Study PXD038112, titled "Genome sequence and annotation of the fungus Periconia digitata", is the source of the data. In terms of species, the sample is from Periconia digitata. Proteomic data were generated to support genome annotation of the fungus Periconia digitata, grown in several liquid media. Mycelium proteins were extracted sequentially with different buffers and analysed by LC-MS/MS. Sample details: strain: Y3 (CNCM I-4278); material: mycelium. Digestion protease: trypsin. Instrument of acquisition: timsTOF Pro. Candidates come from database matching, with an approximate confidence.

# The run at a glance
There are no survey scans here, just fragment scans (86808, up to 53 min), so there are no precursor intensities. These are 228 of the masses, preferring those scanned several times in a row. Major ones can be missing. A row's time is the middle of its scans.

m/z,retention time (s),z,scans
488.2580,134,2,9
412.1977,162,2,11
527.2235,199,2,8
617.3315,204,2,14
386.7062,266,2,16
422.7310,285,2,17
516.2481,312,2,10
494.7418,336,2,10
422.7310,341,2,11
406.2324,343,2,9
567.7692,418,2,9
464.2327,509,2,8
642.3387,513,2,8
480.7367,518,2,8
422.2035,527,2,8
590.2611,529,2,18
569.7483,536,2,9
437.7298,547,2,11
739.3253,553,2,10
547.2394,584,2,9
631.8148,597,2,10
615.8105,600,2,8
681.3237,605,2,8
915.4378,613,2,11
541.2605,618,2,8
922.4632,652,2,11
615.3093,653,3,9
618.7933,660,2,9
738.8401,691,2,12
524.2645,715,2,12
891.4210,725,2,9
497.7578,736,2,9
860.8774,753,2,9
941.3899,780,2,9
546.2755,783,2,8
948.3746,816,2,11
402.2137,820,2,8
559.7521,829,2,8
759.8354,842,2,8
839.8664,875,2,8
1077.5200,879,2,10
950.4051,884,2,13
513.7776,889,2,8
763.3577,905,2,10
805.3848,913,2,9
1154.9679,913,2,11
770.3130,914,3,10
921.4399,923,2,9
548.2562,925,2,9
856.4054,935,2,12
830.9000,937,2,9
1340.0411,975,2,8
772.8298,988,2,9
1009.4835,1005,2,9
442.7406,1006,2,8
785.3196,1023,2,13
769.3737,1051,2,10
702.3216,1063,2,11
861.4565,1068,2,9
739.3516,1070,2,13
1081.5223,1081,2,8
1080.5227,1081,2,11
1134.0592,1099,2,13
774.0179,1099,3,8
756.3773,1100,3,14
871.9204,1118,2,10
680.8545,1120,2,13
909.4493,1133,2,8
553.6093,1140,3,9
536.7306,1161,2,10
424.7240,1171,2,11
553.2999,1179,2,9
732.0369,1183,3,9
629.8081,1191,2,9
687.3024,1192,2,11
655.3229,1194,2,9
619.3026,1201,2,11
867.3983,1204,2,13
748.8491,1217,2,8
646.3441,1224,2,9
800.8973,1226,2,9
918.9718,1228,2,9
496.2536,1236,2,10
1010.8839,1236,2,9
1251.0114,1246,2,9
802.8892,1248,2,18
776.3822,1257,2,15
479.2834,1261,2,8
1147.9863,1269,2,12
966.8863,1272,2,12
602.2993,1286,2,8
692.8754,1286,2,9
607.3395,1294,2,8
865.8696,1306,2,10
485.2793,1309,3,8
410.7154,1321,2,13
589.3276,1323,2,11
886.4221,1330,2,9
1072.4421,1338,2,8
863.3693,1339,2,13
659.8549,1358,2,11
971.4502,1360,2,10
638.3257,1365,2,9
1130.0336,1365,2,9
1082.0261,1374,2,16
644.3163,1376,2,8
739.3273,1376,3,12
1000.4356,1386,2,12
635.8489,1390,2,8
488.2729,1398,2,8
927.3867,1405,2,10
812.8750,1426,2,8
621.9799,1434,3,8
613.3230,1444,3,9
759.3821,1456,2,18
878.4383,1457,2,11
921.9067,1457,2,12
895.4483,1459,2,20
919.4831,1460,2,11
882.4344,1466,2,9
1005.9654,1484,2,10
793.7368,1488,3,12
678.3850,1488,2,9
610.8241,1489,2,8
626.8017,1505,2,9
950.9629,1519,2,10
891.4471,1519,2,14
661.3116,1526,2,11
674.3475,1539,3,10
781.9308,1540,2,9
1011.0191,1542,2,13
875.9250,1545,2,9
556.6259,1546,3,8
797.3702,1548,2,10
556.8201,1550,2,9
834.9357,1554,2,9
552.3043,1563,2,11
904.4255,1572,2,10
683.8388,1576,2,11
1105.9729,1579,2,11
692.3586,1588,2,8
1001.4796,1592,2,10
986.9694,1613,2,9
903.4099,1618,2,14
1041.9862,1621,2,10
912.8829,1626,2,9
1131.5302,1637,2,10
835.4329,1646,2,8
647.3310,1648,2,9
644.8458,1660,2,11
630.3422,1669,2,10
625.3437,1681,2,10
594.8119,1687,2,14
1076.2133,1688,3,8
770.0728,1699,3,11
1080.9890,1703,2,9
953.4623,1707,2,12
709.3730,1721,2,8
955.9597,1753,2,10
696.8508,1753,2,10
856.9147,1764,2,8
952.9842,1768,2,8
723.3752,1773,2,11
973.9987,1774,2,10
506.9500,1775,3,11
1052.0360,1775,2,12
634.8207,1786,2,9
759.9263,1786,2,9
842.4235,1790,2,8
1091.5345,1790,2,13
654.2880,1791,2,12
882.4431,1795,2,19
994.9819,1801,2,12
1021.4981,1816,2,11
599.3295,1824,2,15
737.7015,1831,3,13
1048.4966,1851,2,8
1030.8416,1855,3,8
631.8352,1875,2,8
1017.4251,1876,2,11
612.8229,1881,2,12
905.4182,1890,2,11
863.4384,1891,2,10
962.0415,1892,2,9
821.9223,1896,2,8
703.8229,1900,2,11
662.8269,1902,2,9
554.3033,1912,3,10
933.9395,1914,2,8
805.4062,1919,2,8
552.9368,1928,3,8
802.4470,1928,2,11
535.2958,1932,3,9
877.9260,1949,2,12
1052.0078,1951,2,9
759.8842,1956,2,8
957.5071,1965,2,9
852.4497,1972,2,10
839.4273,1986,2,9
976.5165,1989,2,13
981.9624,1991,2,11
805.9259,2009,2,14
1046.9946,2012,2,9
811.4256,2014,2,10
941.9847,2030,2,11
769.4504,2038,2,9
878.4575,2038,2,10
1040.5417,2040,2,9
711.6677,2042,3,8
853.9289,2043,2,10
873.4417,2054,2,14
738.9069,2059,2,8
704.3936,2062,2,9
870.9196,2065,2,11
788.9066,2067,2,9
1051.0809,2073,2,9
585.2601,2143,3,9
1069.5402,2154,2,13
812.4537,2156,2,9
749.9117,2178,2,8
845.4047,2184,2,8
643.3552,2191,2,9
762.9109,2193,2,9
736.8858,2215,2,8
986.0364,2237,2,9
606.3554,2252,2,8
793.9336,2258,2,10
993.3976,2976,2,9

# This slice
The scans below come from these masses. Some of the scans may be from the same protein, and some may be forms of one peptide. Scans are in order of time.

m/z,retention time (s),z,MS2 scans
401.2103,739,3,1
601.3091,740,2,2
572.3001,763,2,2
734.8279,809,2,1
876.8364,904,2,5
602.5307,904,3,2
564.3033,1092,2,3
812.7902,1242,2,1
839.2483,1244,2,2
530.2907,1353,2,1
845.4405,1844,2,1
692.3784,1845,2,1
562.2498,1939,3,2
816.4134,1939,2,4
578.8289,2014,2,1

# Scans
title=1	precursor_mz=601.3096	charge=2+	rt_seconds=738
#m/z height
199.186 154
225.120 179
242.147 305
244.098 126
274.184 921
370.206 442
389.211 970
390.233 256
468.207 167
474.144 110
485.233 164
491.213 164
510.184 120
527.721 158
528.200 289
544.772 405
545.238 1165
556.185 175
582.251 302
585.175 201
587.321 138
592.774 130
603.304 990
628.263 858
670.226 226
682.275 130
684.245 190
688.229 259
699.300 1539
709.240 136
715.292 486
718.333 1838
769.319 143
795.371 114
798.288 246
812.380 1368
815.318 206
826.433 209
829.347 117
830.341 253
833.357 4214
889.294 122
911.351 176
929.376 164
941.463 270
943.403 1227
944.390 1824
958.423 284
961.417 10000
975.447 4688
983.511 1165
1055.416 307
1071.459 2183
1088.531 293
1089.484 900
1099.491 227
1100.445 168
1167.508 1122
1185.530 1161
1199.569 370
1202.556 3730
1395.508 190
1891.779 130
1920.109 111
Putative peptide: IIYIAHDDNK
Chance of being right: 99%
From: Proteasome subunit alpha type (PDIGIT_LOCUS14981, A0A9W4XX21)
Peak labels: b3 = 390.233, y4 = 491.213, y9++ = 544.772, y5 = 628.263, y6-NH3 = 682.275, y6 = 699.300, y7-NH3 = 795.371, y7 = 812.380, b7 = 826.433, b8 = 941.463, y8-NH3 = 958.423, y8 = 975.447, y9 = 1088.531
Likely interfering peptide: LQQDDDVDVR [z=2] - b2 = 242.147, y2 = 274.184, b3 = 370.206, y3 = 389.211, b4 = 485.233, y5 = 603.304, y6 = 718.333, y7 = 833.357, b8 = 929.376, y8 = 961.417

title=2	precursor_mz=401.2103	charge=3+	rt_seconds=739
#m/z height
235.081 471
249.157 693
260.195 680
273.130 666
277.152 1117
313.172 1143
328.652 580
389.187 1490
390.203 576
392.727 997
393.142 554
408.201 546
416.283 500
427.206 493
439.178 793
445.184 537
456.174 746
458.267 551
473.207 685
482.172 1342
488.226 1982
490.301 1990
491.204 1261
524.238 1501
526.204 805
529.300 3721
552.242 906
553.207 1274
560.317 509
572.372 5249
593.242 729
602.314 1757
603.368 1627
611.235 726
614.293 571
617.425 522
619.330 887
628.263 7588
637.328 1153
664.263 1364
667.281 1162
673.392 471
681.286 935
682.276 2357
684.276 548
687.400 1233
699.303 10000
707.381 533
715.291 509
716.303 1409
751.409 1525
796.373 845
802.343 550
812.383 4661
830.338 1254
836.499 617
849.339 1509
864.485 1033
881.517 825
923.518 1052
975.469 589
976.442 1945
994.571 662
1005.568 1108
The same neutral mass as scan 1, in a different charge state and at about the same time. The peaks in common include scan 1's y4, y5, y6 and y7.
Putative peptide: IIYIAHDDNK
Chance of being right: 99%
From: Proteasome subunit alpha type (PDIGIT_LOCUS14981, A0A9W4XX21)
Peak labels: y8++ = 488.226, y4 = 491.204, y5-NH3 = 611.235, y5 = 628.263, y6-H2O = 681.286, y6-NH3 = 682.276, y6 = 699.303, y7 = 812.383

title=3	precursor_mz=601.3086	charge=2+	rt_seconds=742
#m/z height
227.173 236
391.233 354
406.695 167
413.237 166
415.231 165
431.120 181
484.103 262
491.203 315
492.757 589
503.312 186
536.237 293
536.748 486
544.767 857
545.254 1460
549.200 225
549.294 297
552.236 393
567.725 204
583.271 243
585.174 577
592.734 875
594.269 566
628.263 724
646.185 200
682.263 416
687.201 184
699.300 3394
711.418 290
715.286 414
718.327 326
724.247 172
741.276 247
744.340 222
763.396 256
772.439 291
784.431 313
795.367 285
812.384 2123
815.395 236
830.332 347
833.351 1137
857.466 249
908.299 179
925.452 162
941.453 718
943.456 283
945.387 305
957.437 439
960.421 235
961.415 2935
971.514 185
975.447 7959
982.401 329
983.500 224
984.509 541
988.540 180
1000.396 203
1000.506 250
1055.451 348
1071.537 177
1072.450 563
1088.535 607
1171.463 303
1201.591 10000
The same precursor as scan 1 and at about the same time. Recurring here: that scan's y4, y5, y6, y7, y8, y9 and y9++.
Putative peptide: IIYIAHDDNK
Chance of being right: 99%
From: Proteasome subunit alpha type (PDIGIT_LOCUS14981, A0A9W4XX21)
Peak labels: b2 = 227.173, y7++ = 406.695, y4 = 491.203, b4 = 503.312, y9++ = 544.767, y5 = 628.263, y6 = 699.300, b6 = 711.418, y7 = 812.384, y8-H2O = 957.437, y8 = 975.447, y9 = 1088.535
Likely interfering peptide: LQQDDDVDVR [z=2] - b6 = 715.286, y6 = 718.327, y7 = 833.351, y8 = 961.415

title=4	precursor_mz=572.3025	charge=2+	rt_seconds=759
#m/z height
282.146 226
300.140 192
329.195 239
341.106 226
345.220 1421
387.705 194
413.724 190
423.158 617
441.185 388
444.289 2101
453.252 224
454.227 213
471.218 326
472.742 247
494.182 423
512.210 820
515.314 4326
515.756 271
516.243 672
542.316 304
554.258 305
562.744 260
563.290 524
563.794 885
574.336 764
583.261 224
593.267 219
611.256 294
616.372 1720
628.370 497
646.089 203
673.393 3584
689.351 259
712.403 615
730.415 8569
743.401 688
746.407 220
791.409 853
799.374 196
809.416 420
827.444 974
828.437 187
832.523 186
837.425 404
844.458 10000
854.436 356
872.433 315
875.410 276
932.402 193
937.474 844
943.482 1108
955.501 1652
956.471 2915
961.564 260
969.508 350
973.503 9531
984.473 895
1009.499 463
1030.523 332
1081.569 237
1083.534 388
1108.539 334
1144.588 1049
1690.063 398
Putative peptide: AVENGGTAVGIR
Chance of being right: 99%
From: Proteasome subunit alpha type (PDIGIT_LOCUS14981, A0A9W4XX21)
Peak labels: b3-H2O = 282.146, y3 = 345.220, y9-H2O++ = 413.724, y4 = 444.289, b5 = 471.218, parent-NH3++ = 563.794, y6 = 616.372, y7 = 673.393, y8-H2O = 712.403, y8 = 730.415, y9 = 844.458, y10-NH3 = 956.471, y10 = 973.503

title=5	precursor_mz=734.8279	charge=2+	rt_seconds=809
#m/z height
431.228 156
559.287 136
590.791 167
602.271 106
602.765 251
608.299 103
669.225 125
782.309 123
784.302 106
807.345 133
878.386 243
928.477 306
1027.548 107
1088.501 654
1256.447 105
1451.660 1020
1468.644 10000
Putative peptide: [+42.0106]-MDDHQLQQQQR
Chance of being right: 90%
From: DASH complex subunit DAD1 (PDIGIT_LOCUS1814, A0A9W4XKV0)
Peak labels: y4 = 559.287, y9++ = 590.791, b5 = 669.225, b6 = 782.309, parent = 1468.644

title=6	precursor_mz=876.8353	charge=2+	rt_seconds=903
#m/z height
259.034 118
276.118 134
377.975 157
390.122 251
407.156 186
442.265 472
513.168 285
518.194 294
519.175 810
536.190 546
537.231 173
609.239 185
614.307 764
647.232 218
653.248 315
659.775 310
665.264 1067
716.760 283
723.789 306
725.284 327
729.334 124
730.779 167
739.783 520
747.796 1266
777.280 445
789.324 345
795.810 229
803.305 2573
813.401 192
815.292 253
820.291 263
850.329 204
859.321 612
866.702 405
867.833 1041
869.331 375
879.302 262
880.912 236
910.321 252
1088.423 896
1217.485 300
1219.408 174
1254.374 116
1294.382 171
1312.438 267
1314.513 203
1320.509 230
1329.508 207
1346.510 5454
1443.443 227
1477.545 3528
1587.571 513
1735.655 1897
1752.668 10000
Putative peptide: KALEGDDDDEEEMQE
Chance of being right: 99%
From: Proteasome subunit alpha type (PDIGIT_LOCUS14981, A0A9W4XX21)
Peak labels: y2 = 276.118, y3-NH3 = 390.122, y3 = 407.156, b4 = 442.265, y4-H2O = 518.194, y4-NH3 = 519.175, y4 = 536.190, b11++ = 609.239, b6 = 614.307, y5-H2O = 647.232, b7 = 729.334, b14++ = 803.305, parent-H2O++ = 867.833, b10 = 1088.423, b11 = 1217.485, y10 = 1254.374, y11-NH3 = 1294.382, b12 = 1346.510, b13 = 1477.545, parent = 1752.668

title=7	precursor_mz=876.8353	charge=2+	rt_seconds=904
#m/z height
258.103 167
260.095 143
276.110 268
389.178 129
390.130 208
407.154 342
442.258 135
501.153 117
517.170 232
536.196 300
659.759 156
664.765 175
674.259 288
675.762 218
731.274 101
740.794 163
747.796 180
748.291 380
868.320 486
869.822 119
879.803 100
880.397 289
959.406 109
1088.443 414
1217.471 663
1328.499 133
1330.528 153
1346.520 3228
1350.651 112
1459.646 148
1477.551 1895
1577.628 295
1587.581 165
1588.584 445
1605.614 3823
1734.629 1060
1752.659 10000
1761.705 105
Same precursor as scan 6 and at about the same time. Shared peaks include that scan's b4, b10, b11, b12, b13, y3 and y4.
Putative peptide: KALEGDDDDEEEMQE
Chance of being right: 99%
From: Proteasome subunit alpha type (PDIGIT_LOCUS14981, A0A9W4XX21)
Peak labels: y2-H2O = 258.103, y3-NH3 = 390.130, y3 = 407.154, b4 = 442.258, y4 = 536.196, b12-H2O++ = 664.765, parent-NH3++ = 868.320, b9 = 959.406, b10 = 1088.443, b11 = 1217.471, b12-H2O = 1328.499, b12 = 1346.520, b13 = 1477.551, b14-H2O = 1587.581, b14-NH3 = 1588.584, b14 = 1605.614, parent = 1752.659

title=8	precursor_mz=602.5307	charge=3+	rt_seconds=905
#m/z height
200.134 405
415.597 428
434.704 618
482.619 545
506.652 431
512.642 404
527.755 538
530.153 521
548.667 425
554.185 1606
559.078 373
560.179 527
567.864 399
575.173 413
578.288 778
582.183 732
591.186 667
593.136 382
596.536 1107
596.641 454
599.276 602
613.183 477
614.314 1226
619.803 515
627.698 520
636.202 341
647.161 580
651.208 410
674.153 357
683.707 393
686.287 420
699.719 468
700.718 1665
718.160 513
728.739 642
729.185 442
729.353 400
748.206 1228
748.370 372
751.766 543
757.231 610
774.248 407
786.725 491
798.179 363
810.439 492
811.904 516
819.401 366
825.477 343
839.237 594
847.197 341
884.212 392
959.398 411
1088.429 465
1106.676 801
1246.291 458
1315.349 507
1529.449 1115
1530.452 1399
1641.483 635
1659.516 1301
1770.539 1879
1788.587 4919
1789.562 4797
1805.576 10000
Putative peptide: KALEGDDDDEEEMQE plus an iron(III) ion in place of three protons (+52.911 Da), site not determined
Chance of being right: 40%
From: Proteasome subunit alpha type (PDIGIT_LOCUS14981, A0A9W4XX21), if the peptide is right
Peak labels: parent-H2O+++ = 596.536, b6 = 614.314, y5 = 718.160, b7 = 729.353, b13-NH3++ = 757.231, y6 = 847.197, b9 = 959.398, b10 = 1088.429, b13 = 1530.452, b14-NH3 = 1641.483, parent = 1805.576

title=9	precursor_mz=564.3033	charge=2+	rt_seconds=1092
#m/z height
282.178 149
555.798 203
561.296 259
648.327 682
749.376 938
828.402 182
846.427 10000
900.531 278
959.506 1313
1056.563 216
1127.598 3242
Putative peptide: APIPTSSLADR
Chance of being right: 99%
From: Proteasome subunit alpha type (PDIGIT_LOCUS14981, A0A9W4XX21)
Peak labels: b3 = 282.178, y5 = 561.296, y6 = 648.327, y7 = 749.376, y8 = 846.427, y9 = 959.506, y10 = 1056.563, parent = 1127.598

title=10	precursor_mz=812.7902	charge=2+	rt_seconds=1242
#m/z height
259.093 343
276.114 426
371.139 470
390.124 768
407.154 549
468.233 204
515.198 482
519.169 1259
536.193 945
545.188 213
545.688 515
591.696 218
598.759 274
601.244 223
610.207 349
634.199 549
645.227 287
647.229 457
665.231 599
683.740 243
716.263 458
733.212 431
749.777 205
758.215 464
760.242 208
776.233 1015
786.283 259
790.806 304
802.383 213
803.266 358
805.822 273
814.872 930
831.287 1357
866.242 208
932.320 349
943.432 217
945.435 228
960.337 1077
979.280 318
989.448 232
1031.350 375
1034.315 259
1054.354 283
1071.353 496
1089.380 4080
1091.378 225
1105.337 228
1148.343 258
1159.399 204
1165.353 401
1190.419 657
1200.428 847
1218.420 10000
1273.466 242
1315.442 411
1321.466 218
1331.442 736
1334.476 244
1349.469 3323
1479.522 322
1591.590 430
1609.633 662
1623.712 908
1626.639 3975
Relative to scan 6, the neutral mass is about 128.09 Da lighter. Recurring here: scan 6's y2, y3 and y4. Shifted by that mass: that scan's b7 to 601.244 (b6 here), b10 to 960.337 (b9 here), b11 to 1089.380 (b10 here), b12 to 1218.420 (b11 here), b13 to 1349.469 (b12 here).
Putative peptide: ALEGDDDDEEEMQE
Chance of being right: 95%
From: Proteasome subunit alpha type (PDIGIT_LOCUS14981, A0A9W4XX21)
Peak labels: y2-NH3 = 259.093, y2 = 276.114, y3-NH3 = 390.124, y3 = 407.154, y4-NH3 = 519.169, y4 = 536.193, b6 = 601.244, y5-H2O = 647.229, y5 = 665.231, b7 = 716.263, b8 = 831.287, b9 = 960.337, b10-H2O = 1071.353, b10 = 1089.380, a11 = 1190.419, b11-H2O = 1200.428, b11 = 1218.420, a12 = 1321.466, b12-H2O = 1331.442, b12 = 1349.469

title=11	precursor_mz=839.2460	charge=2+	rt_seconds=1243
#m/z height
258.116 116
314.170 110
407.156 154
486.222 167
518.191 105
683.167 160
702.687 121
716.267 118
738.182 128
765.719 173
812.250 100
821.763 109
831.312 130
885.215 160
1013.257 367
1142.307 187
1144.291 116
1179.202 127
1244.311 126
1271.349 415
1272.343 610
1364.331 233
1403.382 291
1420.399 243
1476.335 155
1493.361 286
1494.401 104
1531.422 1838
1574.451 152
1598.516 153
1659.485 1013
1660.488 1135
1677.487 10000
Putative peptide: ALEGDDDDEEEMQE, carrying an iron(III) ion in place of three protons (+52.911 Da) at an undetermined site
Chance of being right: 40%
From: Proteasome subunit alpha type (PDIGIT_LOCUS14981, A0A9W4XX21), if the peptide is right
Peak labels: b3 = 314.170, y3 = 407.156, b5 = 486.222, y4-H2O = 518.191, b7 = 716.267, b8 = 831.312, b9 = 1013.257, b10 = 1142.307, b11 = 1271.349, b11 isotope = 1272.343, y11 = 1364.331, y12-NH3 = 1476.335, y12 = 1493.361, parent = 1677.487

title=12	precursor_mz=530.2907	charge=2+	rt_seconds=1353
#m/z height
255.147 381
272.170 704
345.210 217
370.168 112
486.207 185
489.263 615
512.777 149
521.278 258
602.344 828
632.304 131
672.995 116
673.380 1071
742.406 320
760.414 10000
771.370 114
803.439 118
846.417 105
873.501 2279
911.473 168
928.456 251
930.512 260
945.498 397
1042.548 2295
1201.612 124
Putative peptide: WISAISGPTK
Chance of being right: 99%
From: Proteasome subunit alpha type (PDIGIT_LOCUS14981, A0A9W4XX21)
Peak labels: a2 = 272.170, y3 = 345.210, y5 = 489.263, y6 = 602.344, y7 = 673.380, y8-H2O = 742.406, y8 = 760.414, y9 = 873.501

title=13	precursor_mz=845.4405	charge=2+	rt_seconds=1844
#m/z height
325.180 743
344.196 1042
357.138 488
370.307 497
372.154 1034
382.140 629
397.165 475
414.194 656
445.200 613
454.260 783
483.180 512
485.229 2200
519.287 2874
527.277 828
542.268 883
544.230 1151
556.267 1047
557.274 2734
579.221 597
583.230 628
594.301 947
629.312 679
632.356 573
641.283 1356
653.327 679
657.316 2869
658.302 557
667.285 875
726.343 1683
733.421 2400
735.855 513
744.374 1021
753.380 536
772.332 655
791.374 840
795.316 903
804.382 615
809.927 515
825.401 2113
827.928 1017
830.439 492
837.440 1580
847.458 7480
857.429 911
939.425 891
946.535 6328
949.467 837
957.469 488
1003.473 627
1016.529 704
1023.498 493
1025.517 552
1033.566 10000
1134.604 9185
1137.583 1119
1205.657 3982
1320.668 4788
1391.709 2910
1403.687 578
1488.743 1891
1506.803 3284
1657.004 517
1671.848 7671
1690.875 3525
Putative peptide: AINADATSVNTIFAGPK
Chance of being right: 99%
From: Phosphatidate phosphatase APP1 catalytic domain-containing protein (PDIGIT_LOCUS9676, A0A9W4XM13)
Peak labels: int. INAD = 414.194, b5 = 485.229, y5 = 519.287, b6 = 556.267, b7 = 657.316, b8-H2O = 726.343, y7 = 733.421, y15-H2O++ = 744.374, y15++ = 753.380, y16++ = 809.927, b9-H2O = 825.401, y8-NH3 = 830.439, y8 = 847.458, y9 = 946.535, b10 = 957.469, y10-NH3 = 1016.529, y10 = 1033.566, y11 = 1134.604, y12 = 1205.657, y13 = 1320.668, y14 = 1391.709, y15-NH3 = 1488.743

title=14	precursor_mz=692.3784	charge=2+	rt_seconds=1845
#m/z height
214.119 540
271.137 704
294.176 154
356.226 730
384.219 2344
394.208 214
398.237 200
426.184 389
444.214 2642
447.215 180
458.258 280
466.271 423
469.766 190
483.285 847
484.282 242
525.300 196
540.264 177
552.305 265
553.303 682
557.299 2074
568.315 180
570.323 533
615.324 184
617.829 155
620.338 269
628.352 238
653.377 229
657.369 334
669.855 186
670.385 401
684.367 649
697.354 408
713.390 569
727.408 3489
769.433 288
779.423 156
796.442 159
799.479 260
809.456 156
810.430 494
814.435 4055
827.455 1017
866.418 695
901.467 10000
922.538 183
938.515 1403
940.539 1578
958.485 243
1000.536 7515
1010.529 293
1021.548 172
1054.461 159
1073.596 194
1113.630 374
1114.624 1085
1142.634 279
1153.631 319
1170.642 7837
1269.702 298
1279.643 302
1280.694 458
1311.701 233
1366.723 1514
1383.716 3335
Putative peptide: NVGIVSSGLLPDGR
Chance of being right: 99%
From: Proteasome subunit alpha type (PDIGIT_LOCUS14981, A0A9W4XX21)
Peak labels: b2 = 214.119, b3 = 271.137, a4 = 356.226, b4 = 384.219, y4 = 444.214, b5-NH3 = 466.271, b5 = 483.285, y5-NH3 = 540.264, b6-H2O = 552.305, b6-NH3 = 553.303, y5 = 557.299, b6 = 570.323, y6 = 670.385, b8-NH3 = 697.354, y7 = 727.408, y8-H2O = 796.442, b9-H2O = 809.456, b9-NH3 = 810.430, y8 = 814.435, b9 = 827.455, y9 = 901.467, b10-H2O = 922.538, b10 = 940.539, y10 = 1000.536, y11 = 1113.630, y12-NH3 = 1153.631, y12 = 1170.642, y13 = 1269.702

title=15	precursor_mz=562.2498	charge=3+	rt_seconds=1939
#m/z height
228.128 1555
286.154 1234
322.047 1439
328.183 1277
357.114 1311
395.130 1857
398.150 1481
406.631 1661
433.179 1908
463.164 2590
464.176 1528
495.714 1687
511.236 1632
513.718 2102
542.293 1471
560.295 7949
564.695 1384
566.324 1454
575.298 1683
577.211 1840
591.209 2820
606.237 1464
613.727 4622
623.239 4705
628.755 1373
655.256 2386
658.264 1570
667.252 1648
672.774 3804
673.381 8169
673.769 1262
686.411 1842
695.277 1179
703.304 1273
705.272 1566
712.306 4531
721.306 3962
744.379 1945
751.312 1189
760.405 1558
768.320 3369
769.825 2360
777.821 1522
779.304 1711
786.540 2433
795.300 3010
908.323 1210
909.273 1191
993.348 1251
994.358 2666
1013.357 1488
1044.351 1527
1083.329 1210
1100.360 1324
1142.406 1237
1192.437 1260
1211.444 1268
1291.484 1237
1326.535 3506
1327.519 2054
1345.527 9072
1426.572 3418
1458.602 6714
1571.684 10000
Putative peptide: LNLVDGEMSLEQGVK + an iron(III) ion in place of three protons (+52.911 Da) (site open)
Chance of being right: 40%
From: Proteasome subunit alpha type (PDIGIT_LOCUS14981, A0A9W4XX21), if the peptide is right
Peak labels: y5-H2O = 542.293, y5 = 560.295, b5-NH3 = 591.209, y11++ = 623.239, y12++ = 672.774, y6 = 673.381, y7 = 760.405, y14-NH3++ = 777.821, b9-H2O = 994.358, y12-H2O = 1326.535, y12-NH3 = 1327.519, y14 = 1571.684

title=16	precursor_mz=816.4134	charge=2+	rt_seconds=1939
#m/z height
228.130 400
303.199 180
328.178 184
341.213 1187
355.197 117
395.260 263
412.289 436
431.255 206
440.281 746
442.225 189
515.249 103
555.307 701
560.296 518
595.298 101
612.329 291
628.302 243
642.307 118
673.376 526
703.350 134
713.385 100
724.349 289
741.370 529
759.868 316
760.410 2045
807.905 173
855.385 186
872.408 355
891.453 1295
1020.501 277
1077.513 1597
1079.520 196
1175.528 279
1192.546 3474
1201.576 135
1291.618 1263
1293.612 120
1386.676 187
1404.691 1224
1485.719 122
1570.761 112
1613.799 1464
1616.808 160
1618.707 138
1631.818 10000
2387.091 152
Putative peptide: LNLVDGEMSLEQGVK
Chance of being right: 99%
From: Proteasome subunit alpha type (PDIGIT_LOCUS14981, A0A9W4XX21)
Peak labels: b2 = 228.130, y3 = 303.199, b3 = 341.213, a4 = 412.289, y4 = 431.255, b4 = 440.281, int. NLVD = 442.225, b5 = 555.307, y5 = 560.296, b6-NH3 = 595.298, b6 = 612.329, y6 = 673.376, b7-NH3 = 724.349, b7 = 741.370, y14++ = 759.868, y7 = 760.410, parent-NH3++ = 807.905, b8-NH3 = 855.385, b8 = 872.408, y8 = 891.453, y9 = 1020.501, y10 = 1077.513, y11-NH3 = 1175.528, y11 = 1192.546, b11 = 1201.576, y12 = 1291.618, y13-H2O = 1386.676, y13 = 1404.691, b14 = 1485.719, parent = 1631.818

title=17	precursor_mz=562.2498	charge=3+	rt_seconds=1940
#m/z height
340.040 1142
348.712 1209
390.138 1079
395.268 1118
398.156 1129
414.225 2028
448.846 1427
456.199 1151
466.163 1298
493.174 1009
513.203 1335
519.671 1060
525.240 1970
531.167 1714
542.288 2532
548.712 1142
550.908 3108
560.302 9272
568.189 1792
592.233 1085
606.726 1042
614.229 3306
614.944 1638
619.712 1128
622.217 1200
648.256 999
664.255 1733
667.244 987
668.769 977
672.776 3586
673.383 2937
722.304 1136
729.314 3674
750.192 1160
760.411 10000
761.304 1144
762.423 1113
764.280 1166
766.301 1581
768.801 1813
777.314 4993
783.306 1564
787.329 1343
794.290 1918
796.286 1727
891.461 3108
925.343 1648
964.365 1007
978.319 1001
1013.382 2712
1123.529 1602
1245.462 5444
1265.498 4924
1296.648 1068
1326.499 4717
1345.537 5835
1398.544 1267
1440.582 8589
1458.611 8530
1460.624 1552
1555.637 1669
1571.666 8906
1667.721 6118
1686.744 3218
Relative to scan 16, this peptide measures about 52.92 Da heavier. Recurring here: scan 16's y5, y6, y7 and y8. Shifted by that mass: that scan's b7 to 794.290, b8 to 925.343, y11 to 1245.462.
Putative peptide: LNLVDGEMSLEQGVK with an iron(III) ion in place of three protons (+52.911 Da) (unlocalised)
Chance of being right: 90%
From: Proteasome subunit alpha type (PDIGIT_LOCUS14981, A0A9W4XX21)
Peak labels: y12+++ = 448.846, y5-H2O = 542.288, y5 = 560.302, y11-H2O++ = 614.229, y12-NH3++ = 664.255, y12++ = 672.776, y6 = 673.383, y13++ = 729.314, y7 = 760.411, y14-H2O++ = 777.314, b7 = 794.290, y8 = 891.461, b8 = 925.343, y11 = 1245.462, y12-H2O = 1326.499, y13-NH3 = 1440.582, y14 = 1571.666

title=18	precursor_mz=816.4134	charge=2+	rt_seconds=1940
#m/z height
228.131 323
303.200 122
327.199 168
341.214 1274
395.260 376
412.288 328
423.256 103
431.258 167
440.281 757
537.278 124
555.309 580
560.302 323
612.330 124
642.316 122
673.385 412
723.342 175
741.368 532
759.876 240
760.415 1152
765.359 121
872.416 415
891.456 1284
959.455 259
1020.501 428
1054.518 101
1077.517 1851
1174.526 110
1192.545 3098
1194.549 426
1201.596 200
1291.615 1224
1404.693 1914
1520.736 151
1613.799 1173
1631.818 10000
The same precursor as scan 16 and at about the same time. Recurring here: scan 16's y7, y8, y9, y10, y11, y12, y13 and y14++.
Putative peptide: LNLVDGEMSLEQGVK
Chance of being right: 99%
From: Proteasome subunit alpha type (PDIGIT_LOCUS14981, A0A9W4XX21)
Peak labels: b2 = 228.131, y3 = 303.200, int. NLV = 327.199, b3 = 341.214, a4 = 412.288, b4-NH3 = 423.256, y4 = 431.258, b4 = 440.281, b5 = 555.309, y5 = 560.302, b6 = 612.330, y6 = 673.385, b7 = 741.368, y14++ = 759.876, y7 = 760.415, b8 = 872.416, y8 = 891.456, b9 = 959.455, y9 = 1020.501, b10-H2O = 1054.518, y10 = 1077.517, y11-H2O = 1174.526, y11 = 1192.545, y12 = 1291.615, y13 = 1404.693, parent = 1631.818

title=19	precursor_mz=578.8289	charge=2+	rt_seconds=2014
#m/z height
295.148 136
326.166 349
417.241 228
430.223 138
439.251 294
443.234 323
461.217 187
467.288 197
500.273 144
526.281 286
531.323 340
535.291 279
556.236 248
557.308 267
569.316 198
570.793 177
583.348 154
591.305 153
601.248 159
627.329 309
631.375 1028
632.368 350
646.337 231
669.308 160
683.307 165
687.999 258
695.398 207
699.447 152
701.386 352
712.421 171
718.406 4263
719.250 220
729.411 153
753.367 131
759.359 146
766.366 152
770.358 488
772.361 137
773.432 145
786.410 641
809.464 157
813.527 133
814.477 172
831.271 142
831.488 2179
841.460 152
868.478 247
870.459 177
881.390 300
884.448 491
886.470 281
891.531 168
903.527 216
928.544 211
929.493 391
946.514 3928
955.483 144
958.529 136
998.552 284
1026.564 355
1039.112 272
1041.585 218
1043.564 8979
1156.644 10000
Putative peptide: LPDLSTIELR
Chance of being right: 99%
From: FAD-binding FR-type domain-containing protein (PDIGIT_LOCUS7069, A0A9W4UFM8)
Peak labels: b3 = 326.166, y3 = 417.241, b4 = 439.251, b5 = 526.281, b6 = 627.329, y5 = 631.375, y6-NH3 = 701.386, y6 = 718.406, y7 = 831.488, y8-NH3 = 929.493, y8 = 946.514, y9 = 1043.564, parent = 1156.644

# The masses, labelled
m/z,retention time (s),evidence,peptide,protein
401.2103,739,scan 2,IIYIAHDDNK,Proteasome subunit alpha type (A0A9W4XX21)
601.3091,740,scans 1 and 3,IIYIAHDDNK,Proteasome subunit alpha type (A0A9W4XX21)
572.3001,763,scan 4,AVENGGTAVGIR,Proteasome subunit alpha type (A0A9W4XX21)
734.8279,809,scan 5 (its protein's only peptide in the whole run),[+42.0106]-MDDHQLQQQQR,DASH complex subunit DAD1 (A0A9W4XKV0) (rests on one peptide)
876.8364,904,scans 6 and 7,KALEGDDDDEEEMQE,Proteasome subunit alpha type (A0A9W4XX21)
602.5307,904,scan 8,"KALEGDDDDEEEMQE and an iron(III) ion in place of three protons (+52.911 Da), position not fixed by the fragments (only a guess)","Proteasome subunit alpha type (A0A9W4XX21), if the peptide is right"
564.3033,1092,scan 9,APIPTSSLADR,Proteasome subunit alpha type (A0A9W4XX21)
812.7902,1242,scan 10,ALEGDDDDEEEMQE,Proteasome subunit alpha type (A0A9W4XX21)
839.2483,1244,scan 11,"ALEGDDDDEEEMQE, carrying an iron(III) ion in place of three protons (+52.911 Da) at an undetermined site (only a guess)","Proteasome subunit alpha type (A0A9W4XX21), if the peptide is right"
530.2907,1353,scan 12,WISAISGPTK,Proteasome subunit alpha type (A0A9W4XX21)
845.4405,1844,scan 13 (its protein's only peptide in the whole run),AINADATSVNTIFAGPK,Phosphatidate phosphatase APP1 catalytic domain-containing protein (A0A9W4XM13) (rests on one peptide)
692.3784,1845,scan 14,NVGIVSSGLLPDGR,Proteasome subunit alpha type (A0A9W4XX21)
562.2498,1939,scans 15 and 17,"LNLVDGEMSLEQGVK plus an iron(III) ion in place of three protons (+52.911 Da), site not determined",Proteasome subunit alpha type (A0A9W4XX21)
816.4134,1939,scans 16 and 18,LNLVDGEMSLEQGVK,Proteasome subunit alpha type (A0A9W4XX21)
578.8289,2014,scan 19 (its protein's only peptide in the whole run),LPDLSTIELR,FAD-binding FR-type domain-containing protein (A0A9W4UFM8) (rests on one peptide)

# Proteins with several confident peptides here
- Scans 1, 2, 3, 4, 6, 7, 9, 10, 12, 14, 16, 17 and 18: 8 peptides of Proteasome subunit alpha type (PDIGIT_LOCUS14981, A0A9W4XX21). These scans cover residues 30-41, 73-86, 105-115, 206-220, 225-234, 244-253 and 273-287 of its 287 residues. Scans 8, 11 and 15 may belong here too.